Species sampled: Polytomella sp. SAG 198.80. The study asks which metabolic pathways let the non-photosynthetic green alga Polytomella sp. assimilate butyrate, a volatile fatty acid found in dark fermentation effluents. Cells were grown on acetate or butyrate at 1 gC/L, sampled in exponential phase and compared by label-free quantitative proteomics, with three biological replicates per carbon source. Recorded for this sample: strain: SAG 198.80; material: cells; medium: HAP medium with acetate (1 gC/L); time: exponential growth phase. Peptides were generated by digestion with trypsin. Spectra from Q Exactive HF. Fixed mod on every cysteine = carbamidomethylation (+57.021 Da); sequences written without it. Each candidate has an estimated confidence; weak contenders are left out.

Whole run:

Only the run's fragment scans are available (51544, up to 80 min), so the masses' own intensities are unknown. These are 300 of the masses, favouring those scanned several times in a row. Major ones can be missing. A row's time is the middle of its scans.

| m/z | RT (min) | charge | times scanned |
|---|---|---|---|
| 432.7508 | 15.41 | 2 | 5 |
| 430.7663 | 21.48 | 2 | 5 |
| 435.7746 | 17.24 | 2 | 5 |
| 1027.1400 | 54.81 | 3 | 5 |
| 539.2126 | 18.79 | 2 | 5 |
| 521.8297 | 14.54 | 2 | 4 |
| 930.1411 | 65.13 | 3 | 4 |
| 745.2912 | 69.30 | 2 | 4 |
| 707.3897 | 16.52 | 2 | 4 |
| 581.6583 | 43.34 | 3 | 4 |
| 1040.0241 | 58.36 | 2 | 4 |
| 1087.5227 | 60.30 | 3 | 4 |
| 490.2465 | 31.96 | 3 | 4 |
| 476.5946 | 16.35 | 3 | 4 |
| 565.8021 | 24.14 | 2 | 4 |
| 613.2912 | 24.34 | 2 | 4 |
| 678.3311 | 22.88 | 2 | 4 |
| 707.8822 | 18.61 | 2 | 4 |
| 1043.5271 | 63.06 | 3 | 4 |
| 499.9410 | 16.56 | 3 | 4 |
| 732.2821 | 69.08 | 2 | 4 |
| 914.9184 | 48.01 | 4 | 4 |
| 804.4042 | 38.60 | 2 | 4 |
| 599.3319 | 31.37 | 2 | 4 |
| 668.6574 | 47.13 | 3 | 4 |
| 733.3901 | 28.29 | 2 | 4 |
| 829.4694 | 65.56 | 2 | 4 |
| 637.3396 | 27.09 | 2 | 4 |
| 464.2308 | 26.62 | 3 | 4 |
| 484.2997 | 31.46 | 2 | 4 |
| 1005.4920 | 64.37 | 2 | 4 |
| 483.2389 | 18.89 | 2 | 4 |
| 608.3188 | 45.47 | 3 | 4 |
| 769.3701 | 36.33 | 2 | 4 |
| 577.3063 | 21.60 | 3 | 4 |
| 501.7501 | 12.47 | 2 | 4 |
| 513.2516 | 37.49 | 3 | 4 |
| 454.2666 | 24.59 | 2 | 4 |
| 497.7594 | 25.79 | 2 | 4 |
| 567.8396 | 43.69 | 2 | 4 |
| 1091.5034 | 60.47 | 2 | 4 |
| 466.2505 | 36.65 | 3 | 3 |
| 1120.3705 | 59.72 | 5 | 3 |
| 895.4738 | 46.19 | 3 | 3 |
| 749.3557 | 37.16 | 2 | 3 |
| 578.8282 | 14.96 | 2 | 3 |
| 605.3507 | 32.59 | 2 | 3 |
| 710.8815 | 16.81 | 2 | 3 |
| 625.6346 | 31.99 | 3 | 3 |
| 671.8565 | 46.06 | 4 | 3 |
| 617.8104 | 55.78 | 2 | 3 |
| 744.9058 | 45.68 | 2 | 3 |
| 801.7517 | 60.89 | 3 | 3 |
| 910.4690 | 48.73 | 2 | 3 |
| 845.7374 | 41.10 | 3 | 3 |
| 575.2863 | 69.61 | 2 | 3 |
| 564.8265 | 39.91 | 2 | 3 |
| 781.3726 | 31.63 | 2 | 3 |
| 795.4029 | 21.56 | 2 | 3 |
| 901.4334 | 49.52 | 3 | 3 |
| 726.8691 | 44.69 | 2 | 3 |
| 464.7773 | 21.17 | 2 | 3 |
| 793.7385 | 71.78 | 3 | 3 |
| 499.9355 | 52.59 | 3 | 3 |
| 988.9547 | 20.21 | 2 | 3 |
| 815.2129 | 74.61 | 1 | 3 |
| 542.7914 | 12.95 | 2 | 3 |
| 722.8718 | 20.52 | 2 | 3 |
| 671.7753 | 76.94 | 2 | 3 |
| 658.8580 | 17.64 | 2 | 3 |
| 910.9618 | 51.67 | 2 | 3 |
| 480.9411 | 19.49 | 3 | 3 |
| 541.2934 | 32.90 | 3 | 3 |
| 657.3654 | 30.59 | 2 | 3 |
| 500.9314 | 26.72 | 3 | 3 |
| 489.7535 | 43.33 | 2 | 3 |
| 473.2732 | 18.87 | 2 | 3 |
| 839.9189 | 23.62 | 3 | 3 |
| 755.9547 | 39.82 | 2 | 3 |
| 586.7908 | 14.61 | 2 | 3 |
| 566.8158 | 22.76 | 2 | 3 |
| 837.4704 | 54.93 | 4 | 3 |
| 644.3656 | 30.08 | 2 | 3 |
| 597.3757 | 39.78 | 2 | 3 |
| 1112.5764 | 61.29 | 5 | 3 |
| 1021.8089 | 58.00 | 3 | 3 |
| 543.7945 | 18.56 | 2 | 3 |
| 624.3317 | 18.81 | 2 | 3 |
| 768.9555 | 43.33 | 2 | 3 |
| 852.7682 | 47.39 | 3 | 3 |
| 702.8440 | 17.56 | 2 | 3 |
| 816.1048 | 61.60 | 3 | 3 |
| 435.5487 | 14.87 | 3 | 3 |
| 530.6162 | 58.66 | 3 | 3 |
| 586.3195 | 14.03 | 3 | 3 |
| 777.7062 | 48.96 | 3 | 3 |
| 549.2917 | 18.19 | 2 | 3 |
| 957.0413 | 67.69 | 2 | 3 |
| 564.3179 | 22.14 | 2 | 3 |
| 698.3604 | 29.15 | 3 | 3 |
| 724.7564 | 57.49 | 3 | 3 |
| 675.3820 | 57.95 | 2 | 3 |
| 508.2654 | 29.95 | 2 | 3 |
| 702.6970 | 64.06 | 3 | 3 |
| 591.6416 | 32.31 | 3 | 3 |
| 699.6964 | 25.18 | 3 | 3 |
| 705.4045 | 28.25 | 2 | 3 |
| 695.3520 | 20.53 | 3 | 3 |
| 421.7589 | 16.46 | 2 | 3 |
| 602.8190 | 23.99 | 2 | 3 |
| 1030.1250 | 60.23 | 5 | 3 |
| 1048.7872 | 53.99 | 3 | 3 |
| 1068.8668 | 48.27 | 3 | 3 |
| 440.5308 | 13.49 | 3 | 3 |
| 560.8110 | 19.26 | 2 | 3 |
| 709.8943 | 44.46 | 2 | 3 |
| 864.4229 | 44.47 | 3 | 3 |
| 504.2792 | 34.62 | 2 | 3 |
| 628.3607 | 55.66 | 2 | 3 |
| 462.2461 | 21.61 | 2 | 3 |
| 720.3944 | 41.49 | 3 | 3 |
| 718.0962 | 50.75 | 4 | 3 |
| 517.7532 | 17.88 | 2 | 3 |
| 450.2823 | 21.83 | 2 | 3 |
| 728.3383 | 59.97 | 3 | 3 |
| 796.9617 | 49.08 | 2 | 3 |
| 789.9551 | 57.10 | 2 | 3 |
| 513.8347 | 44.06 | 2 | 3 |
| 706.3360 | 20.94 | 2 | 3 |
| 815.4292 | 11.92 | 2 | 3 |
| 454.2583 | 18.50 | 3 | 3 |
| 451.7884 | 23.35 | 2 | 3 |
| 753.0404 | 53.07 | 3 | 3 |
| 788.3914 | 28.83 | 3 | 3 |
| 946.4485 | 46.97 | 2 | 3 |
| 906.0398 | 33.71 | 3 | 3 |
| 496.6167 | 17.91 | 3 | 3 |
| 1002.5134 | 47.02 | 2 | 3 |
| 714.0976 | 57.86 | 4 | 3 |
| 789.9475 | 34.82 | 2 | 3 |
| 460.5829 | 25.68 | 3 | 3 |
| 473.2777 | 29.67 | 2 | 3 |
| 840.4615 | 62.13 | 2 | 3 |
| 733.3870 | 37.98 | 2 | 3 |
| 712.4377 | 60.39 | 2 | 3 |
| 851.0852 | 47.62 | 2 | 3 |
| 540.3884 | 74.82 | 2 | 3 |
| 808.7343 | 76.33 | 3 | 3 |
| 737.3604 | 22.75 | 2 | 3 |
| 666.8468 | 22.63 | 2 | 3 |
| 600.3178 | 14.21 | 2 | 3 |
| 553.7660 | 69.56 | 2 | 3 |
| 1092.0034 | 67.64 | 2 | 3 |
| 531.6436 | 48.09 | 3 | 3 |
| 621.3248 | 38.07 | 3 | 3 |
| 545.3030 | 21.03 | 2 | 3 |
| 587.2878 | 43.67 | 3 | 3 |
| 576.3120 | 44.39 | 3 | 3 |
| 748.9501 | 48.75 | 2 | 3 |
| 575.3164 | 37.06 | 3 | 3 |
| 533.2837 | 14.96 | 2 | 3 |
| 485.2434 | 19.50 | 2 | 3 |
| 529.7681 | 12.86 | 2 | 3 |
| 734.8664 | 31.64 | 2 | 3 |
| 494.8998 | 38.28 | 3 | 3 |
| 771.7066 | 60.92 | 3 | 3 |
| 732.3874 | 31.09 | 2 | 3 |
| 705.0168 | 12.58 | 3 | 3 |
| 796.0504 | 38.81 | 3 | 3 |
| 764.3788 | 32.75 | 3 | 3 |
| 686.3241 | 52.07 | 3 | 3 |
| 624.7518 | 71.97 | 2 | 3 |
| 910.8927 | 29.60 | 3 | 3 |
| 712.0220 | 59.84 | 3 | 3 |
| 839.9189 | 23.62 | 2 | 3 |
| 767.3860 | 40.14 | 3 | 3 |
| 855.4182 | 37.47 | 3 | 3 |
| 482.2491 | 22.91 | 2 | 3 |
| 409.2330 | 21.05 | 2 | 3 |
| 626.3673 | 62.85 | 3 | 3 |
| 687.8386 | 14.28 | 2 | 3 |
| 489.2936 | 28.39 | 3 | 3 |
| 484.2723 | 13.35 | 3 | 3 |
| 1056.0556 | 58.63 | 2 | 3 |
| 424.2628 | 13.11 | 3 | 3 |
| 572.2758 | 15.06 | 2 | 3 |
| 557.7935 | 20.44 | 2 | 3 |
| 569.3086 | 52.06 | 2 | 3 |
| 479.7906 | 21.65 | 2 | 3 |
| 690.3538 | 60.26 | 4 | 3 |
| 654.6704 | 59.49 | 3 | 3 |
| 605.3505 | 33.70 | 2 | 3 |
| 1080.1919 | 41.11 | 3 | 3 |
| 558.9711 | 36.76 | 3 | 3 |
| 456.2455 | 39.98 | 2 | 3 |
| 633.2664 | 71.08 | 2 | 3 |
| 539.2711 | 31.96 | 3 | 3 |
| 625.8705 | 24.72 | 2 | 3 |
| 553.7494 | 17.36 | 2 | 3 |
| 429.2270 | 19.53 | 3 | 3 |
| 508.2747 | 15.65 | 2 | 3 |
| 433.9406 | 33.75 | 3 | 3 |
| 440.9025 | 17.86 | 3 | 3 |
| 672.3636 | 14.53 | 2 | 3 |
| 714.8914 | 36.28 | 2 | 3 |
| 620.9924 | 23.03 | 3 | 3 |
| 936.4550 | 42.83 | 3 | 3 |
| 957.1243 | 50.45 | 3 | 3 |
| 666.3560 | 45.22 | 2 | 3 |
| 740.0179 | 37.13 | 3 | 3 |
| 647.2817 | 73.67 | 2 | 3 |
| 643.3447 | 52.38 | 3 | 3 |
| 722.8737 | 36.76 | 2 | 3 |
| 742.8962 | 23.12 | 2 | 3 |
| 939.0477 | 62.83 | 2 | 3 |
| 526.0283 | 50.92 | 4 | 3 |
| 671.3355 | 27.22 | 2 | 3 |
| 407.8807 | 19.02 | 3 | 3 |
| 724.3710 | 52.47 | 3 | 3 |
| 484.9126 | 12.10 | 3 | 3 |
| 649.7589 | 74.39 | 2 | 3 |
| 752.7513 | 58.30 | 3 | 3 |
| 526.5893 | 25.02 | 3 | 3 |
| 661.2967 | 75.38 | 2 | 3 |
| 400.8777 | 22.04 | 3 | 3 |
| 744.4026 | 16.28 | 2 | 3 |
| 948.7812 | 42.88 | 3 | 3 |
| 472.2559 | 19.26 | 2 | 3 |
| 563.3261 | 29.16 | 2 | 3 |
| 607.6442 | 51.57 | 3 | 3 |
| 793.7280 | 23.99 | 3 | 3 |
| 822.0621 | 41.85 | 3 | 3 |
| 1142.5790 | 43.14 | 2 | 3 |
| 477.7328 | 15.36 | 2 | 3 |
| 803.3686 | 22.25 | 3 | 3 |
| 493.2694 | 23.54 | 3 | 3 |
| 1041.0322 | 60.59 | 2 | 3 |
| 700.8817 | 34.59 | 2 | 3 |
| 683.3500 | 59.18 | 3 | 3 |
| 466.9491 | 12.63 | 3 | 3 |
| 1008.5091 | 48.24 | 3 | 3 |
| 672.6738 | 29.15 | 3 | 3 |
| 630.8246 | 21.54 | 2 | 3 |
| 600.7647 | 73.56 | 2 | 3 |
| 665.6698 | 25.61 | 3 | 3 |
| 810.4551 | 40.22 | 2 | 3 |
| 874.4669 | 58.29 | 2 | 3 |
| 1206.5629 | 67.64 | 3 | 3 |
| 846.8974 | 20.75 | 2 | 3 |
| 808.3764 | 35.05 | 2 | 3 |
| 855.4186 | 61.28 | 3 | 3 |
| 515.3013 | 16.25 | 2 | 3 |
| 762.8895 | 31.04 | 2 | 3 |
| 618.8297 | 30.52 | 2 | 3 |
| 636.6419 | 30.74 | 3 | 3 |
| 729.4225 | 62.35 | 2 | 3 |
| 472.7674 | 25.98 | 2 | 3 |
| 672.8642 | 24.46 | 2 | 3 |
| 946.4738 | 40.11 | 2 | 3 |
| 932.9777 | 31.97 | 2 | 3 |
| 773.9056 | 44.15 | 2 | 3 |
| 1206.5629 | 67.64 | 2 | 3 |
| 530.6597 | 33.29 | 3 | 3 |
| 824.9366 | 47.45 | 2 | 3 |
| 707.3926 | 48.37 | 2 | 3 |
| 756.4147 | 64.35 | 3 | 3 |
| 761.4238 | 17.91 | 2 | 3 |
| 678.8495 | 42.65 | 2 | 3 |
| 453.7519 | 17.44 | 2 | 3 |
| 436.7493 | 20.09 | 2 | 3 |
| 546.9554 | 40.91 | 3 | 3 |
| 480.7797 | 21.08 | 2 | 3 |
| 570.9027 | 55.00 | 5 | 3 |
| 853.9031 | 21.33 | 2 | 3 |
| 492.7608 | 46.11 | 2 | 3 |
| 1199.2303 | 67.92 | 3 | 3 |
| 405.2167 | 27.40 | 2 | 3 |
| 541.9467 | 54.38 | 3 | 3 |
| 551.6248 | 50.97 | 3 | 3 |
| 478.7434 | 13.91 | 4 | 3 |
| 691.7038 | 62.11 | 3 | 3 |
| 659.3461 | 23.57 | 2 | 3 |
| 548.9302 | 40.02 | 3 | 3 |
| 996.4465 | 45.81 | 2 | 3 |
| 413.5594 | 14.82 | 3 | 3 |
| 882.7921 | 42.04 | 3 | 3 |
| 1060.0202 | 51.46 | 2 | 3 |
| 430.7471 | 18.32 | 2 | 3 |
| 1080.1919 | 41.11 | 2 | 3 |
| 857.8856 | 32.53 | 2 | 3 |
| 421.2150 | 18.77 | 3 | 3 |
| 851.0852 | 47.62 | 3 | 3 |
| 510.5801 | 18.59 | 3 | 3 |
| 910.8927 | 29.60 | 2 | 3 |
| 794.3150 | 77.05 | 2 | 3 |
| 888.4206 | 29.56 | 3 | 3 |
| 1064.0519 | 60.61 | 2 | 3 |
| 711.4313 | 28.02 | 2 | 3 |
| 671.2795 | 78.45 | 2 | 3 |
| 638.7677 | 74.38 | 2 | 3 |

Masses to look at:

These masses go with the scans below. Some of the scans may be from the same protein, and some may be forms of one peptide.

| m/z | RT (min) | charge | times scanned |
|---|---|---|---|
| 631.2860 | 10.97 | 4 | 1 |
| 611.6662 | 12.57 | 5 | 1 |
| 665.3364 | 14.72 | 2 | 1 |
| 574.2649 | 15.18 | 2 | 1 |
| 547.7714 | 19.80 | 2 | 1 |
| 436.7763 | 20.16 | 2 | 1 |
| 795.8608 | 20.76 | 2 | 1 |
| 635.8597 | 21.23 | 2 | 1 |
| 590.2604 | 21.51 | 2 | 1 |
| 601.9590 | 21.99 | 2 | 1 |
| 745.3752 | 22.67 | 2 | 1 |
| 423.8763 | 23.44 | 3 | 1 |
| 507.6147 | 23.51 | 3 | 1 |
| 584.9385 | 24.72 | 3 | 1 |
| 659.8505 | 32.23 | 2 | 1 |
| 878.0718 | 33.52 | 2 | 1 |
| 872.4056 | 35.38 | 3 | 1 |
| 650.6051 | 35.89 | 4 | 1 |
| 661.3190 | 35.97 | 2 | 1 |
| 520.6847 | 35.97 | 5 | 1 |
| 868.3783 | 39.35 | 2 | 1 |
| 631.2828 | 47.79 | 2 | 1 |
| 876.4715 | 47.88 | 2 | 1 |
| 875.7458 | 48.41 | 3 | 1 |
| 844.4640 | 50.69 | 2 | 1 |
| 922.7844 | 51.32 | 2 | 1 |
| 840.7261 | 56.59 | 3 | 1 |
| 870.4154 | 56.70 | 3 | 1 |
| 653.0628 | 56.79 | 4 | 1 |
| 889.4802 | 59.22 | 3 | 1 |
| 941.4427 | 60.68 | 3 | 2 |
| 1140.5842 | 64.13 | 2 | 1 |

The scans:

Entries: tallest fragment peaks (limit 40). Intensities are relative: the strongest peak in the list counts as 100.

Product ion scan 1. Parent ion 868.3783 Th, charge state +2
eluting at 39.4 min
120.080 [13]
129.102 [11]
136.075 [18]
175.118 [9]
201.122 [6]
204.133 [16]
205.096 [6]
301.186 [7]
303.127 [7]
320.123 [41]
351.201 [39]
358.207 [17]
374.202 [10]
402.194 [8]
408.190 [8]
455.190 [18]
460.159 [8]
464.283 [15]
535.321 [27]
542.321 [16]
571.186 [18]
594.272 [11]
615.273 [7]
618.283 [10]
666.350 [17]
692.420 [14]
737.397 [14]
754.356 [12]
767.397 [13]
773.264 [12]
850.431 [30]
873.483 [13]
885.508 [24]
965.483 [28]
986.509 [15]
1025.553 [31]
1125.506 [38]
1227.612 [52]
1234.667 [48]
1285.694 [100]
Interpreted peaks:
204.133 → y2
351.201 → y3
464.283 → y4
535.321 → y5
737.397 → y7
965.483 → y9
1125.506 → y10
205.096 → b2
320.123 → b3
129.102 → y1-H2O
460.159 → int(CNNA)
120.080 → imm. F
136.075 → imm. Y
Matches:
- FGDYQCNNAMALFGK (prob. 0.99)
From: arginine--tRNA ligase (PPAR00522_LOCUS6574, A0A6U0UU46, Polytomella parva)
Looks chimeric with: STGGVILTQAQEKPTFGEVIALGPGK (3+, m/z 866.80): y3 301.186, b4 303.127, y4 358.207, b5 402.194

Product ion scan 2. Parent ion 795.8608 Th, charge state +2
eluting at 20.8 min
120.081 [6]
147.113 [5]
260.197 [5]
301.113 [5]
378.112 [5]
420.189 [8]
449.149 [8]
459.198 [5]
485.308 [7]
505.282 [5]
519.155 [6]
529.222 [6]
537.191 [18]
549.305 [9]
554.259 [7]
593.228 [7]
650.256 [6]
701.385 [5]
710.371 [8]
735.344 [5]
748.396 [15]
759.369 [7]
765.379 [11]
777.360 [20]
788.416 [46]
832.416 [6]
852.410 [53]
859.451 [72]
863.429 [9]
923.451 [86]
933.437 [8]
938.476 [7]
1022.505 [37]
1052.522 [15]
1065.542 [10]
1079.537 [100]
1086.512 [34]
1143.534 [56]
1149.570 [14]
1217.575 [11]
Interpreted peaks:
147.113 → y1
260.197 → y2
549.305 → y5
765.379 → y7
852.410 → y8
923.451 → y9
1086.512 → y10
1143.534 → y11
301.113 → b4
485.308 → y5-CH4SO
701.385 → y7-CH4SO
788.416 → y8-CH4SO
859.451 → y9-CH4SO
1079.537 → y11-CH4SO
650.256 → b7-H2O
120.081 → imm. F
Matches:
- ADGGFGYASTDM[+15.9949]AALK (prob. 0.99)
From: arginine--tRNA ligase (PPAR00522_LOCUS6574, A0A6U0UU46, Polytomella parva)

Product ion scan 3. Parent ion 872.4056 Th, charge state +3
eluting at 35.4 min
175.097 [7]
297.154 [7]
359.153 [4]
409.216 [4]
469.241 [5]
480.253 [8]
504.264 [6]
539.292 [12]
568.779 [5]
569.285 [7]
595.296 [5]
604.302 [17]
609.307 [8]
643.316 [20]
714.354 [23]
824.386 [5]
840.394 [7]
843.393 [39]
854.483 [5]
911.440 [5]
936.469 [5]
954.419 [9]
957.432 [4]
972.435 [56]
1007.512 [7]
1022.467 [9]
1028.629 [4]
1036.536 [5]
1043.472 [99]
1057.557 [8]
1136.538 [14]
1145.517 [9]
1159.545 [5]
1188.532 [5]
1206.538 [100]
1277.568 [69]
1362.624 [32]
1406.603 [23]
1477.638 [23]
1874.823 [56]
Interpreted peaks:
409.216 → y3
480.253 → y4
643.316 → y5
714.354 → y6
843.393 → y7
972.435 → y8
1043.472 → y9
1206.538 → y10
1277.568 → y11
1406.603 → y12
1477.638 → y13
1874.823 → y17
954.419 → y8-H2O
1188.532 → y10-H2O
297.154 → int(PAQ)
469.241 → int(PATQA)
539.292 → int(PAQGGK)
Matches:
- AMPAQGGKPATQAEAYAEEAYAFSR (prob. 0.99)
From: TNase-like domain-containing protein (PPAR00522_LOCUS2987, A0A7S0YB08, Polytomella parva)

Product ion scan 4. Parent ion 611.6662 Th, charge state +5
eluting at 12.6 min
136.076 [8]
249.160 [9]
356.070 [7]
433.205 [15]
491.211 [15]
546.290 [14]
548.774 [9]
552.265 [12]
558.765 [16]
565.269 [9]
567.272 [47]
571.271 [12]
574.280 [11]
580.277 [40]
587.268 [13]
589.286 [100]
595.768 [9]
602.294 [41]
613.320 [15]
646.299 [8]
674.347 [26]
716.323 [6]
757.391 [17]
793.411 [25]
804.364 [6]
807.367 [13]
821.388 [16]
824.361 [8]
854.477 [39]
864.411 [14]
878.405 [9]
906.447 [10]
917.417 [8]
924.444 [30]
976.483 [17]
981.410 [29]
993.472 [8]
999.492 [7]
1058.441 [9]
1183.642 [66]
Interpreted peaks: no assignments
Matches: no reliable match

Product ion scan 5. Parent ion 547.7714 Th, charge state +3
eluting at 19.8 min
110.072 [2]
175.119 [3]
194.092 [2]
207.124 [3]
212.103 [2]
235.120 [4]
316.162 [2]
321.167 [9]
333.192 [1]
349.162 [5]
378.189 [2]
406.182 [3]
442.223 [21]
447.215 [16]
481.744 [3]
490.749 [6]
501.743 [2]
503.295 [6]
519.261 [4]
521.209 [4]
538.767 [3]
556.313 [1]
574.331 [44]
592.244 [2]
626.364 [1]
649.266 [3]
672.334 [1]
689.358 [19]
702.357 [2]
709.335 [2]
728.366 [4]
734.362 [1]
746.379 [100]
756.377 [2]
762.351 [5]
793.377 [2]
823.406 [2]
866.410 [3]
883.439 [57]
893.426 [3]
Interpreted peaks: no assignments
Matches: no confident match

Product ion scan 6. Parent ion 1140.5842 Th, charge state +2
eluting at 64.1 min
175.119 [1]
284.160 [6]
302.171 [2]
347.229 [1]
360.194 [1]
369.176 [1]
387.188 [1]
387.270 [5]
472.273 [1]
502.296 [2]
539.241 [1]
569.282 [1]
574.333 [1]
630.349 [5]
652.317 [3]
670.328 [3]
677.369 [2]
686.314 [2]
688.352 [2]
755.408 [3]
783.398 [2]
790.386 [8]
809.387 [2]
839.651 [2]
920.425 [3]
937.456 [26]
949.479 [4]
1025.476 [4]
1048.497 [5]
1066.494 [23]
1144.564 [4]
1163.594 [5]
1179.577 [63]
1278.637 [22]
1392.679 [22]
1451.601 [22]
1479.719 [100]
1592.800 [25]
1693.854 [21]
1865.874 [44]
Interpreted peaks:
175.119 → y1
387.270 → y3
502.296 → y4
630.349 → y6
790.386 → y7
937.456 → y8
1066.494 → y9
1179.577 → y10
1278.637 → y11
1392.679 → y12
1479.719 → y13
1592.800 → y14
1693.854 → y15
1865.874 → y17
302.171 → b3
472.273 → b5
688.352 → b7
920.425 → y8-NH3
1048.497 → y9-H2O
284.160 → b3-H2O
569.282 → b6-H2O
670.328 → b7-H2O
387.188 → int(LGDT)
Matches:
- STILGDTISNVLEFCGADVLR (prob. 0.99)
From: arginine--tRNA ligase (PPAR00522_LOCUS6574, A0A6U0UU46, Polytomella parva)

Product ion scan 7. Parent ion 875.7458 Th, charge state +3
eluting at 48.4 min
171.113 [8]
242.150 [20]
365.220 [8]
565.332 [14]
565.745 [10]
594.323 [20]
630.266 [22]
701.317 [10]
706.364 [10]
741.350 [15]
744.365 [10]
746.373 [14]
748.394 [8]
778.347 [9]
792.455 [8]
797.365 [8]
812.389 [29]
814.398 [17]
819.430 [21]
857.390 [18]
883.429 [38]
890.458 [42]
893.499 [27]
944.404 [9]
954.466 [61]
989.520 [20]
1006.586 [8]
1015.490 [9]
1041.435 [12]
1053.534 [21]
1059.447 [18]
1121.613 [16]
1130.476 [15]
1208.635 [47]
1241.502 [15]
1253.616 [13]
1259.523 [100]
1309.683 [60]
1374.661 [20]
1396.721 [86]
Interpreted peaks:
594.323 → y6
741.350 → y7
812.389 → y8
883.429 → y9
954.466 → y10
1053.534 → y11
1253.616 → y13
1059.447 → b9
1130.476 → b10
565.745 → b10²⁺
1259.523 → b11
630.266 → b11²⁺
748.394 → y8-CH4SO
819.430 → y9-CH4SO
797.365 → b7-H2O
1041.435 → b9-H2O
1241.502 → b11-H2O
Matches:
- EDAKEEIDEAEIEAVAAAM[+15.9949]GYGAVK (prob. 0.90)
From: arginine--tRNA ligase (PPAR00522_LOCUS6574, A0A6U0UU46, Polytomella parva)
Looks chimeric with: VAALSTSDITNLTVAFK (2+, m/z 875.98): b2 171.113, b3 242.150, y3 365.220, y5 565.332, y7 792.455, y8 893.499, y9 1006.586, y10 1121.613, y13 1396.721

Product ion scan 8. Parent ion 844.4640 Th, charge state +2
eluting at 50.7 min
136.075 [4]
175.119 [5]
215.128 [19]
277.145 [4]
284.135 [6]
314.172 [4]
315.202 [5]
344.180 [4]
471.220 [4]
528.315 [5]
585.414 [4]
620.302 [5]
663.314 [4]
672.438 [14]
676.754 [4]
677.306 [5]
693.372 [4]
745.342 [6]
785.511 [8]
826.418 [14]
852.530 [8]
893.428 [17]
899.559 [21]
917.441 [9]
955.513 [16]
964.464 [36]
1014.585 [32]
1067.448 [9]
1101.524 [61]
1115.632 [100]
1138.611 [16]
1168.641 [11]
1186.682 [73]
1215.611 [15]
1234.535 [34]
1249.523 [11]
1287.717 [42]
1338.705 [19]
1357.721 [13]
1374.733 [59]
Interpreted peaks:
175.119 → y1
585.414 → y5
672.438 → y6
785.511 → y7
899.559 → y8
1014.585 → y9
1115.632 → y10
1186.682 → y11
1287.717 → y12
1374.733 → y13
314.172 → b3
1168.641 → y11-H2O
1357.721 → y13-NH3
Matches:
- VDVSTATDNLSALLIR (prob. 0.99)
From: Uncharacterized protein (PPAR00522_LOCUS17158, A0A7S0YRN9, Polytomella parva)

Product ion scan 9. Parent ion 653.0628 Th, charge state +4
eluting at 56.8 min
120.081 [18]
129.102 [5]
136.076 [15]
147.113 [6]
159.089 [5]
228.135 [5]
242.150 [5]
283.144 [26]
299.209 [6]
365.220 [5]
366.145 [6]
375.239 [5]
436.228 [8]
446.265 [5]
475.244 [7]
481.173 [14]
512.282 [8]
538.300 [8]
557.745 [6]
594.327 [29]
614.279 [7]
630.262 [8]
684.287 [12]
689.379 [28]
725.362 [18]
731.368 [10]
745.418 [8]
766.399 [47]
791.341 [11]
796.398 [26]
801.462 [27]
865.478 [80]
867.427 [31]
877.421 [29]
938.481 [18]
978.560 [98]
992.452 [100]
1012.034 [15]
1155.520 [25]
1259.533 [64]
Relative to scan 7, the neutral mass is about 15.99 Da lighter. Recurring here: that scan's b11, b11²⁺ and y6. Shifted by that mass: that scan's y7 to 725.362, y8 to 796.398, y9 to 867.427, y10 to 938.481.
Interpreted peaks:
147.113 → y1
594.327 → y6
725.362 → y7
796.398 → y8
867.427 → y9
938.481 → y10
1259.533 → b11
630.262 → b11²⁺
129.102 → y1-H2O
299.209 → y3-H2O
731.368 → y15-H2O²⁺
684.287 → b6-H2O
228.135 → int(GAV)
242.150 → int(AVA)
136.076 → imm. Y
Matches:
- EDAKEEIDEAEIEAVAAAMGYGAVK (prob. 0.90)
From: arginine--tRNA ligase (PPAR00522_LOCUS6574, A0A6U0UU46, Polytomella parva)

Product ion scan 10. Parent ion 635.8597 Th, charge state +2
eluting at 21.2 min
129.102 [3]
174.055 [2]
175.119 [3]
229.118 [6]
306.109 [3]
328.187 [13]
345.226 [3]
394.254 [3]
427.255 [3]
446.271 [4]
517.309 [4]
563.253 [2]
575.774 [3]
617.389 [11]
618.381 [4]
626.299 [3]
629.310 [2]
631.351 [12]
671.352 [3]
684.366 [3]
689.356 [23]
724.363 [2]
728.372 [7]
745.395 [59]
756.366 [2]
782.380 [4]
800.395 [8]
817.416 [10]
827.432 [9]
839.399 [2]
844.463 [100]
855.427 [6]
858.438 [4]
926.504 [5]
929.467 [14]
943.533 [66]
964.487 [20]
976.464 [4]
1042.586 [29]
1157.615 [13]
Interpreted peaks:
175.119 → y1
446.271 → y4
517.309 → y5
631.351 → y6
745.395 → y7
844.463 → y8
943.533 → y9
1157.615 → y11
229.118 → b2
328.187 → b3
427.255 → b4
728.372 → y7-NH3
827.432 → y8-NH3
926.504 → y9-NH3
Matches:
- LDVVVNNAGITR (prob. 0.99)
From: 3-oxoacyl-[acyl-carrier-protein] reductase (A6XGT9, Polytomella parva)

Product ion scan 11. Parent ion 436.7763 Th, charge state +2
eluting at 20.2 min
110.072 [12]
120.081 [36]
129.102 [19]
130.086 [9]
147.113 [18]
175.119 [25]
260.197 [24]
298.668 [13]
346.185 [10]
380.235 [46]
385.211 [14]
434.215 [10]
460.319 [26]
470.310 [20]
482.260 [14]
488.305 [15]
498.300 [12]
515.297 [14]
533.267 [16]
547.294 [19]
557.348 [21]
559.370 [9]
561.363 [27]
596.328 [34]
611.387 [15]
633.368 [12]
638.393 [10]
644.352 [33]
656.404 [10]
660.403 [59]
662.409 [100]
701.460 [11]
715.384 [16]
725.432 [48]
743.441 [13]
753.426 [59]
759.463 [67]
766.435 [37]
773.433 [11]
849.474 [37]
Interpreted peaks:
147.113 → y1
260.197 → y2
460.319 → y4
561.363 → y5
662.409 → y6
759.463 → y7
380.235 → y7²⁺
129.102 → y1-H2O
130.086 → y1-NH3
482.260 → b5-H2O
Matches:
- LPTTSLIK (prob. 0.99)
From: arginine--tRNA ligase (PPAR00522_LOCUS6574, A0A6U0UU46, Polytomella parva)

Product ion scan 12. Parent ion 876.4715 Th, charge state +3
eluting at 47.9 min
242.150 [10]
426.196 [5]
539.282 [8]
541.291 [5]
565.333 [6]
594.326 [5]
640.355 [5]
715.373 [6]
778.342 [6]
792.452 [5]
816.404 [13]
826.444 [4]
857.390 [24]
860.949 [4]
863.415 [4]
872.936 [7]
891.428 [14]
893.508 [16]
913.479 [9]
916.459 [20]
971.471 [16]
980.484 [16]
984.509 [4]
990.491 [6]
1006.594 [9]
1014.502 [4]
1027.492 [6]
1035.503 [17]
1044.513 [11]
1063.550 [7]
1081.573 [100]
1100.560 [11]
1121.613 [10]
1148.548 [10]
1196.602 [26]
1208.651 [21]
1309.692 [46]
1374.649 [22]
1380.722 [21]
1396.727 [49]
Interpreted peaks:
640.355 → y5
826.444 → y7
913.479 → y8
984.509 → y9
1081.573 → y10
541.291 → y10²⁺
1196.602 → y11
1309.692 → y12
1380.722 → y13
1063.550 → y20²⁺
242.150 → int(GLA)
Matches:
- LTQASLLYGEGLALDPASSVLHTNR picked at isotope +1 (prob. 0.85)
From: Uncharacterized protein (PPAR00522_LOCUS11924, A0A7S0V771, Polytomella parva)

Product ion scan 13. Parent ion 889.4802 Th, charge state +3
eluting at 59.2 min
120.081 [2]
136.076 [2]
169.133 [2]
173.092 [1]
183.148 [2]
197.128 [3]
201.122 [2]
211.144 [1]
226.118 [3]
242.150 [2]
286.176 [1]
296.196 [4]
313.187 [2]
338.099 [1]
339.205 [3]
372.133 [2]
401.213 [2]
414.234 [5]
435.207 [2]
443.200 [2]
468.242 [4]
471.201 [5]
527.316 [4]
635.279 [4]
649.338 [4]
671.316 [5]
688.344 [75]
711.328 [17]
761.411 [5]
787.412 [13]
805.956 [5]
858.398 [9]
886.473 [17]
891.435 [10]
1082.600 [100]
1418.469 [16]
Interpreted peaks:
688.344 → y6
787.412 → y7
886.473 → y8
1082.600 → y10
173.092 → b2
286.176 → b3
414.234 → b4
527.316 → b5
761.411 → b7
201.122 → y2-NH3
671.316 → y6-NH3
169.133 → int(PV-CO)
183.148 → int(LP-CO)
197.128 → int(PV)
211.144 → int(LP)
226.118 → int(PQ)
242.150 → int(LQ)
296.196 → int(PVV)
313.187 → int(ALQ)
339.205 → int(PQL)
372.133 → int(PCN)
468.242 → int(PQLE)
471.201 → int(VPCN)
711.328 → int(PQLENE)
120.081 → imm. F
Matches:
- TALQISFPQLENELPVVVPCNVAK (prob. 0.90)
From: arginine--tRNA ligase (PPAR00522_LOCUS6574, A0A6U0UU46, Polytomella parva)

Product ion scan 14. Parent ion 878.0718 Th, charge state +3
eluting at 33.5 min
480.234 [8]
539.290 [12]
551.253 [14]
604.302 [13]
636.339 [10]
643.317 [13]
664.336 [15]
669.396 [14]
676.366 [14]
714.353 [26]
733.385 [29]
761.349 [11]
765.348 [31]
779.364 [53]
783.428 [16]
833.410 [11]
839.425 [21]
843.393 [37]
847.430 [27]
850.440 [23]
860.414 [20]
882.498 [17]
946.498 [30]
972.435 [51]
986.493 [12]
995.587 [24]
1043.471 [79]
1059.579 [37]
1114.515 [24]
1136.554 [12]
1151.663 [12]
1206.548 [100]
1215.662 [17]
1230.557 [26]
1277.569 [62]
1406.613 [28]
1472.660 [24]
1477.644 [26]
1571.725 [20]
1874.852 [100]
Interpreted peaks:
643.317 → y5
714.353 → y6
843.393 → y7
972.435 → y8
1043.471 → y9
1277.569 → y11
1406.613 → y12
1477.644 → y13
1874.852 → y17
1114.515 → y21-NH3²⁺
1136.554 → b12-H2O
539.290 → int(PAQGGK)
Matches:
- AM[+15.9949]PAQGGKPATQAEAYAEEAYAFSR picked at isotope +1 (prob. 0.80)
From: TNase-like domain-containing protein (PPAR00522_LOCUS2987, A0A7S0YB08, Polytomella parva), if the peptide is right

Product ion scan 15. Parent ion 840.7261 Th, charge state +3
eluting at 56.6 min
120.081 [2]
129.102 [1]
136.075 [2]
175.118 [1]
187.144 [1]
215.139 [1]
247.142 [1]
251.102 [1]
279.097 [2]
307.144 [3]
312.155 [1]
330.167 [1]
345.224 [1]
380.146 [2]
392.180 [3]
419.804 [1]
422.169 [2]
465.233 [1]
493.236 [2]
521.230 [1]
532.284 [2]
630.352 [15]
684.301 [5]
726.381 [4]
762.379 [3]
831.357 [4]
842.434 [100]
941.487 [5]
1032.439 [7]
Interpreted peaks:
307.144 → y2
422.169 → y3
521.230 → y4
684.301 → y5
831.357 → y6
1032.439 → y8
215.139 → b2
330.167 → b3
493.236 → b4
129.102 → y1-H2O
312.155 → b3-H2O
187.144 → a2
465.233 → a4
120.081 → imm. F
136.075 → imm. Y
Matches:
- LTDYLYDLSEKFNSFYVDCK (prob. 0.90)
From: arginine--tRNA ligase (PPAR00522_LOCUS6574, A0A6U0UU46, Polytomella parva)

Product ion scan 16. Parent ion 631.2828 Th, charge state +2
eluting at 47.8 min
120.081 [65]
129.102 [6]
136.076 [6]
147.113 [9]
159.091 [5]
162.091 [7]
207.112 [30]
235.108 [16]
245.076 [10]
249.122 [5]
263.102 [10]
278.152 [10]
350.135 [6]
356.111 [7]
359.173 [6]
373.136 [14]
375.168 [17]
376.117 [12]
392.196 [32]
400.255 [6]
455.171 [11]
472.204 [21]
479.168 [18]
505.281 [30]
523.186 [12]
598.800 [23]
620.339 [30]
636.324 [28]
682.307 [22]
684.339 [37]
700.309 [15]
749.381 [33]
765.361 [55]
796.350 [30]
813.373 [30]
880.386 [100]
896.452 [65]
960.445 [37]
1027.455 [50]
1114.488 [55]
Interpreted peaks:
147.113 → y1
278.152 → y2
392.196 → y3
505.281 → y4
636.324 → y5
765.361 → y6
880.386 → y7
1027.455 → y8
1114.488 → y9
235.108 → b2
129.102 → y1-H2O
375.168 → y3-NH3
207.112 → a2
245.076 → int(DE)
263.102 → int(FD)
350.135 → int(SFD)
359.173 → int(MLN)
376.117 → int(DEM)
523.186 → int(FDEM)
120.081 → imm. F
Matches:
- FSFDEMLNMK (prob. 0.99)
From: arginine--tRNA ligase (PPAR00522_LOCUS6574, A0A6U0UU46, Polytomella parva)

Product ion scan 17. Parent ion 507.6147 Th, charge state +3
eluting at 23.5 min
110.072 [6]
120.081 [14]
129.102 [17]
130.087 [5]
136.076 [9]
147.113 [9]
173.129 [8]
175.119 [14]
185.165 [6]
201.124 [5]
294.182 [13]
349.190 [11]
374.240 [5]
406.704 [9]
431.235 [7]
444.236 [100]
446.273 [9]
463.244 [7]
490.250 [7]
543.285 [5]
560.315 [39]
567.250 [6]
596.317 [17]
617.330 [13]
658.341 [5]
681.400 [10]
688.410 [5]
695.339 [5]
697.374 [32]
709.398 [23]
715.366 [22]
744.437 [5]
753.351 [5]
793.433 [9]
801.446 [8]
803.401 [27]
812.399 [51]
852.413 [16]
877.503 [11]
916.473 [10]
Interpreted peaks:
147.113 → y1
294.182 → y2
793.433 → y7
129.102 → y1-H2O
130.087 → y1-NH3
446.273 → y4-H2O
110.072 → imm. H
120.081 → imm. F
Matches:
- FKVNTHDTLAVFK picked at isotope +1 (prob. 0.75)
From: Uncharacterized protein (PPAR00522_LOCUS12473, A0A7S0V6V9, Polytomella parva), if the peptide is right

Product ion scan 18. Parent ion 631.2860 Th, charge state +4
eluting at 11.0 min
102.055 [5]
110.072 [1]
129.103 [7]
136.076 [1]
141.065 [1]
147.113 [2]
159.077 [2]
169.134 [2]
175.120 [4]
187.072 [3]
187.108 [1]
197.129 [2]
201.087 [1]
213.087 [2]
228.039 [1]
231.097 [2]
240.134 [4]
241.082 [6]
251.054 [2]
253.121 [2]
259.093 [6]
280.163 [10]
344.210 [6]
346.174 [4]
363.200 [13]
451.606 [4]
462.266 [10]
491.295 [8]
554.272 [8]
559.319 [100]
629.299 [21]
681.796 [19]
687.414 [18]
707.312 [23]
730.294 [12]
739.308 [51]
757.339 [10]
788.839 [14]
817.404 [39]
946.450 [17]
Interpreted peaks:
175.120 → y1
363.200 → y3
462.266 → y4
559.319 → y5
280.163 → y5²⁺
817.404 → y7
946.450 → y8
681.796 → b12²⁺
739.308 → b13²⁺
788.839 → b14²⁺
346.174 → y3-NH3
240.134 → b2-NH3
730.294 → b13-H2O²⁺
159.077 → int(GE-CO)
169.134 → int(PV-CO)
187.072 → int(GE)
187.108 → int(VS)
197.129 → int(PV)
201.087 → int(EA)
231.097 → int(EE-CO)
241.082 → int(EE-H2O)
259.093 → int(EE)
102.055 → imm. E
Matches:
- KQGEGEEEAKEM[+15.9949]DVEEEPVSTR (prob. 0.90)
From: Uncharacterized protein (PPAR00522_LOCUS16633, A0A7S0VCV2, Polytomella parva)

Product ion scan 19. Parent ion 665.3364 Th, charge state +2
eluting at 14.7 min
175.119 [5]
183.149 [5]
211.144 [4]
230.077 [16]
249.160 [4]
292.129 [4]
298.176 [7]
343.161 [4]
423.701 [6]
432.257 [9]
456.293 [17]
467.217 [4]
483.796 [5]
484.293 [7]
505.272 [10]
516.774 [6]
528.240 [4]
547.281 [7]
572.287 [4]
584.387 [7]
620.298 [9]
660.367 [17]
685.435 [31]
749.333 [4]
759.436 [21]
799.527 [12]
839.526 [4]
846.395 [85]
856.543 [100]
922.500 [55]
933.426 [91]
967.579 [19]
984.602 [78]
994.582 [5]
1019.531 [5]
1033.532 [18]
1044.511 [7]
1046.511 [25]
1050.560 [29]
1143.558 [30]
Interpreted peaks:
175.119 → y1
505.272 → y5
620.298 → y6
846.395 → y8
423.701 → y8²⁺
933.426 → y9
467.217 → y9²⁺
1046.511 → y10
1143.558 → y11
572.287 → y11²⁺
298.176 → int(PLS)
Matches:
- SVPLSPEDASATR (prob. 0.99)
From: TNase-like domain-containing protein (PPAR00522_LOCUS2987, A0A7S0YB08, Polytomella parva)

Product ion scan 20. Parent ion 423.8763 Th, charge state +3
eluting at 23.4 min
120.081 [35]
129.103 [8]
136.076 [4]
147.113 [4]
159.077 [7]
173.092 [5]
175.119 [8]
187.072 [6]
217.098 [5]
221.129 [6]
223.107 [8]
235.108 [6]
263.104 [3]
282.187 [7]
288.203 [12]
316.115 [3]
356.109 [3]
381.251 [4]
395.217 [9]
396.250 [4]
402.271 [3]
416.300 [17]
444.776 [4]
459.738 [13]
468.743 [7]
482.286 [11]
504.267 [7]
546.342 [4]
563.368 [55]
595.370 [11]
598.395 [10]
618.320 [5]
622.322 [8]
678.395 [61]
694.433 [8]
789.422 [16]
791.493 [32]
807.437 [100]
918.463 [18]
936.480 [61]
Interpreted peaks:
175.119 → y1
288.203 → y2
416.300 → y3
563.368 → y4
282.187 → y4²⁺
678.395 → y5
807.437 → y6
936.480 → y7
468.743 → y7²⁺
504.267 → y8²⁺
263.104 → b2
546.342 → y4-NH3
789.422 → y6-H2O
395.217 → y6-H2O²⁺
918.463 → y7-H2O
459.738 → y7-H2O²⁺
235.108 → a2
159.077 → int(DA-CO)
187.072 → int(DA)
316.115 → int(DAE)
120.081 → imm. F
Matches:
- FDAEEDFKLR (prob. 0.99)
From: arginine--tRNA ligase (PPAR00522_LOCUS6574, A0A6U0UU46, Polytomella parva)
Looks chimeric with: SYQPPVIHLGR (3+, m/z 422.90): y4 482.286, y5 595.370, y6 694.433, y7 791.493

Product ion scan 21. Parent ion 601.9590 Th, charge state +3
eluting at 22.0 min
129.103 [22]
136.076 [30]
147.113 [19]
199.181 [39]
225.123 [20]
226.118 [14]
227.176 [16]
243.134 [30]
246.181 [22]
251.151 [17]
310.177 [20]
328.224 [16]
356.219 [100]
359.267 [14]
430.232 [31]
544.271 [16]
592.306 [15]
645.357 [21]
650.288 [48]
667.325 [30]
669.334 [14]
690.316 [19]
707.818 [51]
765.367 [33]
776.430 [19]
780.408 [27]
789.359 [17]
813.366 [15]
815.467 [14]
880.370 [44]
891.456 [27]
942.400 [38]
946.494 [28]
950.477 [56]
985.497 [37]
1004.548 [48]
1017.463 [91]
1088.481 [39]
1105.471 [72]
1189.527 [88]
Interpreted peaks:
147.113 → y1
310.177 → y2
880.370 → y6
1088.481 → y8
1189.527 → y9
707.818 → y11²⁺
789.359 → y12²⁺
227.176 → b2
129.103 → y1-H2O
650.288 → y10-H2O²⁺
199.181 → a2
136.076 → imm. Y
Matches:
- LIYPQTAHDYEYYK (prob. 0.99)
From: Uncharacterized protein (PPAR00522_LOCUS12473, A0A7S0V6V9, Polytomella parva)

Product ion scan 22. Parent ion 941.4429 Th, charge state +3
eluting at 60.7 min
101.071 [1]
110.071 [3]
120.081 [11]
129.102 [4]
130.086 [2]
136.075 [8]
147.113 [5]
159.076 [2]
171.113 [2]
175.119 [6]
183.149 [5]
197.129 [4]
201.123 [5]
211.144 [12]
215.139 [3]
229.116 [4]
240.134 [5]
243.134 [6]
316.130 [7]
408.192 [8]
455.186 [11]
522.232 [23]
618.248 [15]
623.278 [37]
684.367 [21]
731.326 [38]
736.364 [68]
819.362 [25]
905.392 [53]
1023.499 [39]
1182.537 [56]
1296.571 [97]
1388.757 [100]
Interpreted peaks:
147.113 → y1
408.192 → y3
522.232 → y4
623.278 → y5
736.364 → y6
1023.499 → y9
455.186 → b4
618.248 → b5
731.326 → b6
905.392 → b8
1296.571 → b11
129.102 → y1-H2O
130.086 → y1-NH3
197.129 → int(IT-H2O)
201.123 → int(IS)
215.139 → int(IT)
229.116 → int(ID)
243.134 → int(LE)
110.071 → imm. H
120.081 → imm. F
136.075 → imm. Y
Matches:
- DTTHYISSYIDFLENSSIITNTCK (prob. 0.90)
From: Uncharacterized protein (PPAR00522_LOCUS17158, A0A7S0YRN9, Polytomella parva)

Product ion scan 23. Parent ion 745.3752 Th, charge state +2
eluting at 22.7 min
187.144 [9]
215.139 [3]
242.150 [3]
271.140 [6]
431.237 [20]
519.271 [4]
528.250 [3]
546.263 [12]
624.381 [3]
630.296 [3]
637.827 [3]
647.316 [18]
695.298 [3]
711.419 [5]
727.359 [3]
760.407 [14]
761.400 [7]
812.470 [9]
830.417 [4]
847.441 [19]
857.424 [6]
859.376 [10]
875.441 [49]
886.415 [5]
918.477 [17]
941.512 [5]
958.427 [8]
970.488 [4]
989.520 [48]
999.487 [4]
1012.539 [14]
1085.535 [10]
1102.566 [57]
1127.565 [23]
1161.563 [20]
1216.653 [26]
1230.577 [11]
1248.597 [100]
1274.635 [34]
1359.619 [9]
Interpreted peaks:
519.271 → y4
647.316 → y5
760.407 → y6
847.441 → y7
918.477 → y8
989.520 → y9
1161.563 → y11
1248.597 → y12
242.150 → b2
630.296 → y5-NH3
830.417 → y7-NH3
1230.577 → y12-H2O
1359.619 → y13-NH3
Matches:
- LQSGDAASLQTWGR (prob. 0.99)
From: arginine--tRNA ligase (PPAR00522_LOCUS6574, A0A6U0UU46, Polytomella parva)

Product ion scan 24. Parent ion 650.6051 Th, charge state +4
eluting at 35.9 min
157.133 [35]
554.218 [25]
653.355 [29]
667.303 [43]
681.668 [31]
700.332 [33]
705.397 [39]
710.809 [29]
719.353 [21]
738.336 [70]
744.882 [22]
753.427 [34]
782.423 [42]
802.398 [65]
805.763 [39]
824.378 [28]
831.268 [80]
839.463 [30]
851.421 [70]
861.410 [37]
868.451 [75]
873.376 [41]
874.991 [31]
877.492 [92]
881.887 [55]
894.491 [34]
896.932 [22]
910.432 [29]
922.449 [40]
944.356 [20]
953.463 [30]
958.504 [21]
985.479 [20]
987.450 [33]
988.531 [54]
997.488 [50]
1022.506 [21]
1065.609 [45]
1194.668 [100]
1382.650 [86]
Interpreted peaks:
1065.609 → y9
1194.668 → y10
839.463 → y15²⁺
874.991 → y16²⁺
705.397 → y19³⁺
805.763 → y22³⁺
738.336 → b7
851.421 → b8
922.449 → b9
896.932 → b17²⁺
953.463 → b18²⁺
157.133 → a2
Matches:
- ALAETHDIALGNAKEEELALHLIK (prob. 0.90)
From: arginine--tRNA ligase (PPAR00522_LOCUS6574, A0A6U0UU46, Polytomella parva)

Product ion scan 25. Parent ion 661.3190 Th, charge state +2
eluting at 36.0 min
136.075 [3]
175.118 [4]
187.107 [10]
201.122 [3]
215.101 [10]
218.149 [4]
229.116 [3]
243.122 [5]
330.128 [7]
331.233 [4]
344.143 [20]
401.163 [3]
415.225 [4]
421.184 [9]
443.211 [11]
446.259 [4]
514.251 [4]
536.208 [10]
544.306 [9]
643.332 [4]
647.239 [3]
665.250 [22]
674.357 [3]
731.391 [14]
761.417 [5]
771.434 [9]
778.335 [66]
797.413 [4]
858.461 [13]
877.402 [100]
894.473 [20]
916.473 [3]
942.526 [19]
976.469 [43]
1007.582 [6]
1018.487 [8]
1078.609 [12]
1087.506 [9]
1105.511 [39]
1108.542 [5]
Interpreted peaks:
175.118 → y1
421.184 → y3
536.208 → y4
665.250 → y5
778.335 → y6
877.402 → y7
976.469 → y8
1105.511 → y9
215.101 → b2
344.143 → b3
443.211 → b4
647.239 → y5-H2O
1087.506 → y9-H2O
187.107 → a2
201.122 → int(VE-CO)
229.116 → int(VE)
Matches:
- DVEVVIEDMDR picked at isotope +2 (prob. 0.99)
From: TNase-like domain-containing protein (PPAR00522_LOCUS2987, A0A7S0YB08, Polytomella parva)

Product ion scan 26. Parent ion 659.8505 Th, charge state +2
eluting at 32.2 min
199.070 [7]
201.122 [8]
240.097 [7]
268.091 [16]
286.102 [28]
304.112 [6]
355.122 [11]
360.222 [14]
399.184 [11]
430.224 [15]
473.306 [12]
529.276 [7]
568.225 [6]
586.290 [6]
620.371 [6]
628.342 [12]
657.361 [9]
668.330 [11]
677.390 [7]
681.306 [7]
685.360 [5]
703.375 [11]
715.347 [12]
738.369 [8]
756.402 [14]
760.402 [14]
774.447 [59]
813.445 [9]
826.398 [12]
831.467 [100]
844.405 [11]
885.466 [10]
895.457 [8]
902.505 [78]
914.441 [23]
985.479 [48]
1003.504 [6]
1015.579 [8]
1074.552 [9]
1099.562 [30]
Interpreted peaks:
360.222 → y3
473.306 → y4
620.371 → y5
677.390 → y6
774.447 → y7
831.467 → y8
902.505 → y9
1015.579 → y10
304.112 → b3
199.070 → b2-H2O
286.102 → b3-H2O
399.184 → b4-H2O
201.122 → int(SL)
529.276 → int(PGFIN)
628.342 → int(PGFINV)
Matches:
- DTSLAGPGFINVK (prob. 0.99)
From: arginine--tRNA ligase (PPAR00522_LOCUS6574, A0A6U0UU46, Polytomella parva)

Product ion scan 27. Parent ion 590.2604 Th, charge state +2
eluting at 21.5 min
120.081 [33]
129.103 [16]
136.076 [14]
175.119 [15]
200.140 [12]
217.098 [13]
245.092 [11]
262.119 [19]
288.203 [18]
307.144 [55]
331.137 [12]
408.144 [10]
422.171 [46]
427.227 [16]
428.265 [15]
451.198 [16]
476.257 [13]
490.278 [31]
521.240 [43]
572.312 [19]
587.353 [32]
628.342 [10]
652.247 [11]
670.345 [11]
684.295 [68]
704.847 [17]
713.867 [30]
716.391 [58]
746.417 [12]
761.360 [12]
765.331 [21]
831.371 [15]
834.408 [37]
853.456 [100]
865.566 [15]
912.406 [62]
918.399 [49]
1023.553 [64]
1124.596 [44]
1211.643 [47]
Against scan 15, the neutral mass is about 1340.65 Da lighter. Shared peaks include scan 15's y2, y3, y4 and y6.
Interpreted peaks:
307.144 → y2
422.171 → y3
521.240 → y4
831.371 → y6
918.399 → y7
262.119 → b2
129.103 → y1-H2O
245.092 → b2-NH3
331.137 → b3-H2O
120.081 → imm. F
136.076 → imm. Y
Matches:
- FNSFYVDCK (prob. 0.99)
From: arginine--tRNA ligase (PPAR00522_LOCUS6574, A0A6U0UU46, Polytomella parva)

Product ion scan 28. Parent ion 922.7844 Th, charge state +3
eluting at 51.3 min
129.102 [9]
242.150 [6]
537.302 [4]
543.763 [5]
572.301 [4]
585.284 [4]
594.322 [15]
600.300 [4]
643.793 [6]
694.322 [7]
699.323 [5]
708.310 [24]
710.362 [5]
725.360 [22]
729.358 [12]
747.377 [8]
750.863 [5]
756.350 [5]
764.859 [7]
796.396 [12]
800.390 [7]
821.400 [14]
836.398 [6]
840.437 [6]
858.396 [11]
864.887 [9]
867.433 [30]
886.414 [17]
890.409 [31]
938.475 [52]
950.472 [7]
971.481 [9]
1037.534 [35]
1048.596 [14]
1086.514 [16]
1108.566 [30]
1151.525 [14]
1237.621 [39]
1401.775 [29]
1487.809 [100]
Interpreted peaks:
537.302 → y5
594.322 → y6
725.360 → y7
796.396 → y8
867.433 → y9
938.475 → y10
1037.534 → y11
1108.566 → y12
1237.621 → y13
600.300 → b5
729.358 → b6
858.396 → b7
971.481 → b8
1086.514 → b9
543.763 → b9²⁺
643.793 → b11²⁺
708.310 → b12²⁺
764.859 → b13²⁺
864.887 → b15²⁺
129.102 → y1-H2O
699.323 → b12-H2O²⁺
756.350 → b13-NH3²⁺
242.150 → int(AVA)
Matches:
- REDAKEEIDEAEIEAVAAAMGYGAVK picked at isotope +1 (prob. 0.99)
From: arginine--tRNA ligase (PPAR00522_LOCUS6574, A0A6U0UU46, Polytomella parva)

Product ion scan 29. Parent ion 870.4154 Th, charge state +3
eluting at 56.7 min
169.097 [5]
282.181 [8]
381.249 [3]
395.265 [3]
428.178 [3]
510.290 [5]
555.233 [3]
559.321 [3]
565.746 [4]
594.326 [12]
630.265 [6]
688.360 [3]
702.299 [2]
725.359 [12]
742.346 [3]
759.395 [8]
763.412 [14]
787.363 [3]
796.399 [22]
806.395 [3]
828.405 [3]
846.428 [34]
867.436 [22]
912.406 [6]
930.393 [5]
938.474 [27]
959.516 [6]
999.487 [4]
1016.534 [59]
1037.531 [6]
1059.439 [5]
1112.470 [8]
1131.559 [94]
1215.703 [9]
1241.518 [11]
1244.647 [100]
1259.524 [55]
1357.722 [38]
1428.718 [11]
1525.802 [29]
The same neutral mass as scan 9, in a different charge state and at about the same time. Recurring here: scan 9's b11, b11²⁺, y6, y7, y8, y9 and y10.
Interpreted peaks:
594.326 → y6
725.359 → y7
796.399 → y8
867.436 → y9
938.474 → y10
1037.531 → y11
702.299 → b6
930.393 → b8
1059.439 → b9
565.746 → b10²⁺
1259.524 → b11
630.265 → b11²⁺
555.233 → b5-H2O
912.406 → b8-H2O
1112.470 → b10-H2O
1241.518 → b11-H2O
Matches:
- EDAKEEIDEAEIEAVAAAMGYGAVK (prob. 0.90)
From: arginine--tRNA ligase (PPAR00522_LOCUS6574, A0A6U0UU46, Polytomella parva)

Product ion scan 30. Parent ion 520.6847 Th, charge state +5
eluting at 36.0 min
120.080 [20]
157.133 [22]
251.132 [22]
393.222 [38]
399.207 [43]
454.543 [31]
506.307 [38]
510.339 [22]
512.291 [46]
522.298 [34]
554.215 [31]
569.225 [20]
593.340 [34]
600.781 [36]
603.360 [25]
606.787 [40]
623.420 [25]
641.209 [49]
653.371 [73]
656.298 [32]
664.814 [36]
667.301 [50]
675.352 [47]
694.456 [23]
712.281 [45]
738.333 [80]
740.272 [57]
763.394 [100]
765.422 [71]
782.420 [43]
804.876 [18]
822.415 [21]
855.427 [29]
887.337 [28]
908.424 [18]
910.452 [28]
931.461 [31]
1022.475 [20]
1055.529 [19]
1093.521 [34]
Interpreted peaks:
510.339 → y4
623.420 → y5
694.456 → y6
522.298 → y14³⁺
738.333 → b7
653.371 → y11-NH3²⁺
157.133 → a2
Matches:
- ALAETHDIALGNAKEEELALHLIK (prob. 0.60)
From: arginine--tRNA ligase (PPAR00522_LOCUS6574, A0A6U0UU46, Polytomella parva), if the peptide is right

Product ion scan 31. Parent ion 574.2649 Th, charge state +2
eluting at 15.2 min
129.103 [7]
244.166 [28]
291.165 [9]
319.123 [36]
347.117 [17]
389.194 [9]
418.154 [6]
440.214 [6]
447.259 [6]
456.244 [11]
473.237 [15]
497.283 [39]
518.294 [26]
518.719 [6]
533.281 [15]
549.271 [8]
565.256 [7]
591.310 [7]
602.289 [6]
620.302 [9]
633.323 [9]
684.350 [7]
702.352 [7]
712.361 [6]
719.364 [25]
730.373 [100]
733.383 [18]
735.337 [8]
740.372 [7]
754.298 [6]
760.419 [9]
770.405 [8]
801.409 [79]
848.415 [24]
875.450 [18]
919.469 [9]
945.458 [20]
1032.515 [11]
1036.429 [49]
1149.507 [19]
Interpreted peaks:
291.165 → y3
447.259 → y5
518.294 → y6
633.323 → y7
730.373 → y8
801.409 → y9
347.117 → b2
418.154 → b3
129.103 → y1-H2O
712.361 → y8-H2O
319.123 → a2
565.256 → prec-H2O²⁺
440.214 → int(PDAGV)
Matches:
- CWAPDAGVSGK (prob. 0.99)
From: arginine--tRNA ligase (PPAR00522_LOCUS6574, A0A6U0UU46, Polytomella parva)

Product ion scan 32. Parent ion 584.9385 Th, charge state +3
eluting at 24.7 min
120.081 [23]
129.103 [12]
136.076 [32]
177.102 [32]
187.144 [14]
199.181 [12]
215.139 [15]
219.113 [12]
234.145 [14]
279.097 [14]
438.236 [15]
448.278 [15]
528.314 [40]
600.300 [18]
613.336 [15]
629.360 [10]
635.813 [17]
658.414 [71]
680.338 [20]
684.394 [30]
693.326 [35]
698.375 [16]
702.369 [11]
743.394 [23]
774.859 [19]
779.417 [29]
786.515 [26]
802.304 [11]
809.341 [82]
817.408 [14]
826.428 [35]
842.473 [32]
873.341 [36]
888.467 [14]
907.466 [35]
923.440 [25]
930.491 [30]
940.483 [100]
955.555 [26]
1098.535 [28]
Interpreted peaks: no assignments
Matches: unidentified

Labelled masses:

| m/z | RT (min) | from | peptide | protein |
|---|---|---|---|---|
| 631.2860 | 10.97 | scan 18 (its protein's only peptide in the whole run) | KQGEGEEEAKEM[+15.9949]DVEEEPVSTR | Uncharacterized protein (A0A7S0VCV2) (rests on one peptide) |
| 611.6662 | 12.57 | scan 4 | unassigned | - |
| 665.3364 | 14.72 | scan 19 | SVPLSPEDASATR | TNase-like domain-containing protein (A0A7S0YB08) |
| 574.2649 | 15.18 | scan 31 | CWAPDAGVSGK | arginine--tRNA ligase (A0A6U0UU46) |
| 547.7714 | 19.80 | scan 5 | unassigned | - |
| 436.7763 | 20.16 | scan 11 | LPTTSLIK | arginine--tRNA ligase (A0A6U0UU46) |
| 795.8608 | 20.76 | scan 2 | ADGGFGYASTDM[+15.9949]AALK | arginine--tRNA ligase (A0A6U0UU46) |
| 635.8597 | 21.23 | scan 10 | LDVVVNNAGITR | 3-oxoacyl-[acyl-carrier-protein] reductase (A6XGT9) |
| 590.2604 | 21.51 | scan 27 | FNSFYVDCK | arginine--tRNA ligase (A0A6U0UU46) |
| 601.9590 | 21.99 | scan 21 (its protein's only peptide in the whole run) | LIYPQTAHDYEYYK | Uncharacterized protein (A0A7S0V6V9) (rests on one peptide) |
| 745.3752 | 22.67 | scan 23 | LQSGDAASLQTWGR | arginine--tRNA ligase (A0A6U0UU46) |
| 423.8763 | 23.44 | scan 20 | FDAEEDFKLR | arginine--tRNA ligase (A0A6U0UU46) |
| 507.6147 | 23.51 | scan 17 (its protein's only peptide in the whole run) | FKVNTHDTLAVFK picked at isotope +1 (uncertain) | Uncharacterized protein (A0A7S0V6V9), if the peptide is right (rests on one peptide) |
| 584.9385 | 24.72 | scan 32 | unassigned | - |
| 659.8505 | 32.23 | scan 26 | DTSLAGPGFINVK | arginine--tRNA ligase (A0A6U0UU46) |
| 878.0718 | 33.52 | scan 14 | AM[+15.9949]PAQGGKPATQAEAYAEEAYAFSR picked at isotope +1 (uncertain) | TNase-like domain-containing protein (A0A7S0YB08), if the peptide is right |
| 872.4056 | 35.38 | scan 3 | AMPAQGGKPATQAEAYAEEAYAFSR | TNase-like domain-containing protein (A0A7S0YB08) |
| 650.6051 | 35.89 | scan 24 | ALAETHDIALGNAKEEELALHLIK | arginine--tRNA ligase (A0A6U0UU46) |
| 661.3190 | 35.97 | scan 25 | DVEVVIEDMDR picked at isotope +2 | TNase-like domain-containing protein (A0A7S0YB08) |
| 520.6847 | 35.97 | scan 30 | ALAETHDIALGNAKEEELALHLIK (uncertain) | arginine--tRNA ligase (A0A6U0UU46), if the peptide is right |
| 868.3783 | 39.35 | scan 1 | FGDYQCNNAMALFGK | arginine--tRNA ligase (A0A6U0UU46) |
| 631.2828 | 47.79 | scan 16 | FSFDEMLNMK | arginine--tRNA ligase (A0A6U0UU46) |
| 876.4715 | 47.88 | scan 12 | LTQASLLYGEGLALDPASSVLHTNR picked at isotope +1 | Uncharacterized protein (A0A7S0V771) |
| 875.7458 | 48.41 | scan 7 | EDAKEEIDEAEIEAVAAAM[+15.9949]GYGAVK | arginine--tRNA ligase (A0A6U0UU46) |
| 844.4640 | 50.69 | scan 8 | VDVSTATDNLSALLIR | Uncharacterized protein (A0A7S0YRN9) |
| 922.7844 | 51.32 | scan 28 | REDAKEEIDEAEIEAVAAAMGYGAVK picked at isotope +1 | arginine--tRNA ligase (A0A6U0UU46) |
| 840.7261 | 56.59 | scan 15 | LTDYLYDLSEKFNSFYVDCK | arginine--tRNA ligase (A0A6U0UU46) |
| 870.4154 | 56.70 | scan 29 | EDAKEEIDEAEIEAVAAAMGYGAVK | arginine--tRNA ligase (A0A6U0UU46) |
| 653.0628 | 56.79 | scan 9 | EDAKEEIDEAEIEAVAAAMGYGAVK | arginine--tRNA ligase (A0A6U0UU46) |
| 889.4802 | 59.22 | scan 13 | TALQISFPQLENELPVVVPCNVAK | arginine--tRNA ligase (A0A6U0UU46) |
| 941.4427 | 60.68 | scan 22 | DTTHYISSYIDFLENSSIITNTCK | Uncharacterized protein (A0A7S0YRN9) |
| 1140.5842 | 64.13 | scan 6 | STILGDTISNVLEFCGADVLR | arginine--tRNA ligase (A0A6U0UU46) |

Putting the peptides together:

- Scans 1, 2, 6, 7, 9, 11, 13, 15, 16, 20, 23, 24, 26, 27, 28, 29 and 31: 15 peptides of arginine--tRNA ligase (PPAR00522_LOCUS6574, A0A6U0UU46, Polytomella parva). These scans cover residues 19-57, 79-99, 120-130, 152-172, 217-226, 234-247, 315-330, 422-447, 461-470, 497-520 and 537-556 of its 592 residues. Scan 30 may belong here too.
- Scans 3, 19 and 25: 3 peptides of TNase-like domain-containing protein (PPAR00522_LOCUS2987, A0A7S0YB08, Polytomella parva). These scans cover residues 115-127, 283-307 and 314-324 of its 424 residues. Scan 14 may belong here too.
- Scans 8 and 22: 2 peptides of Uncharacterized protein (PPAR00522_LOCUS17158, A0A7S0YRN9, Polytomella parva). These scans cover residues 87-110 and 698-713 of its 1159 residues.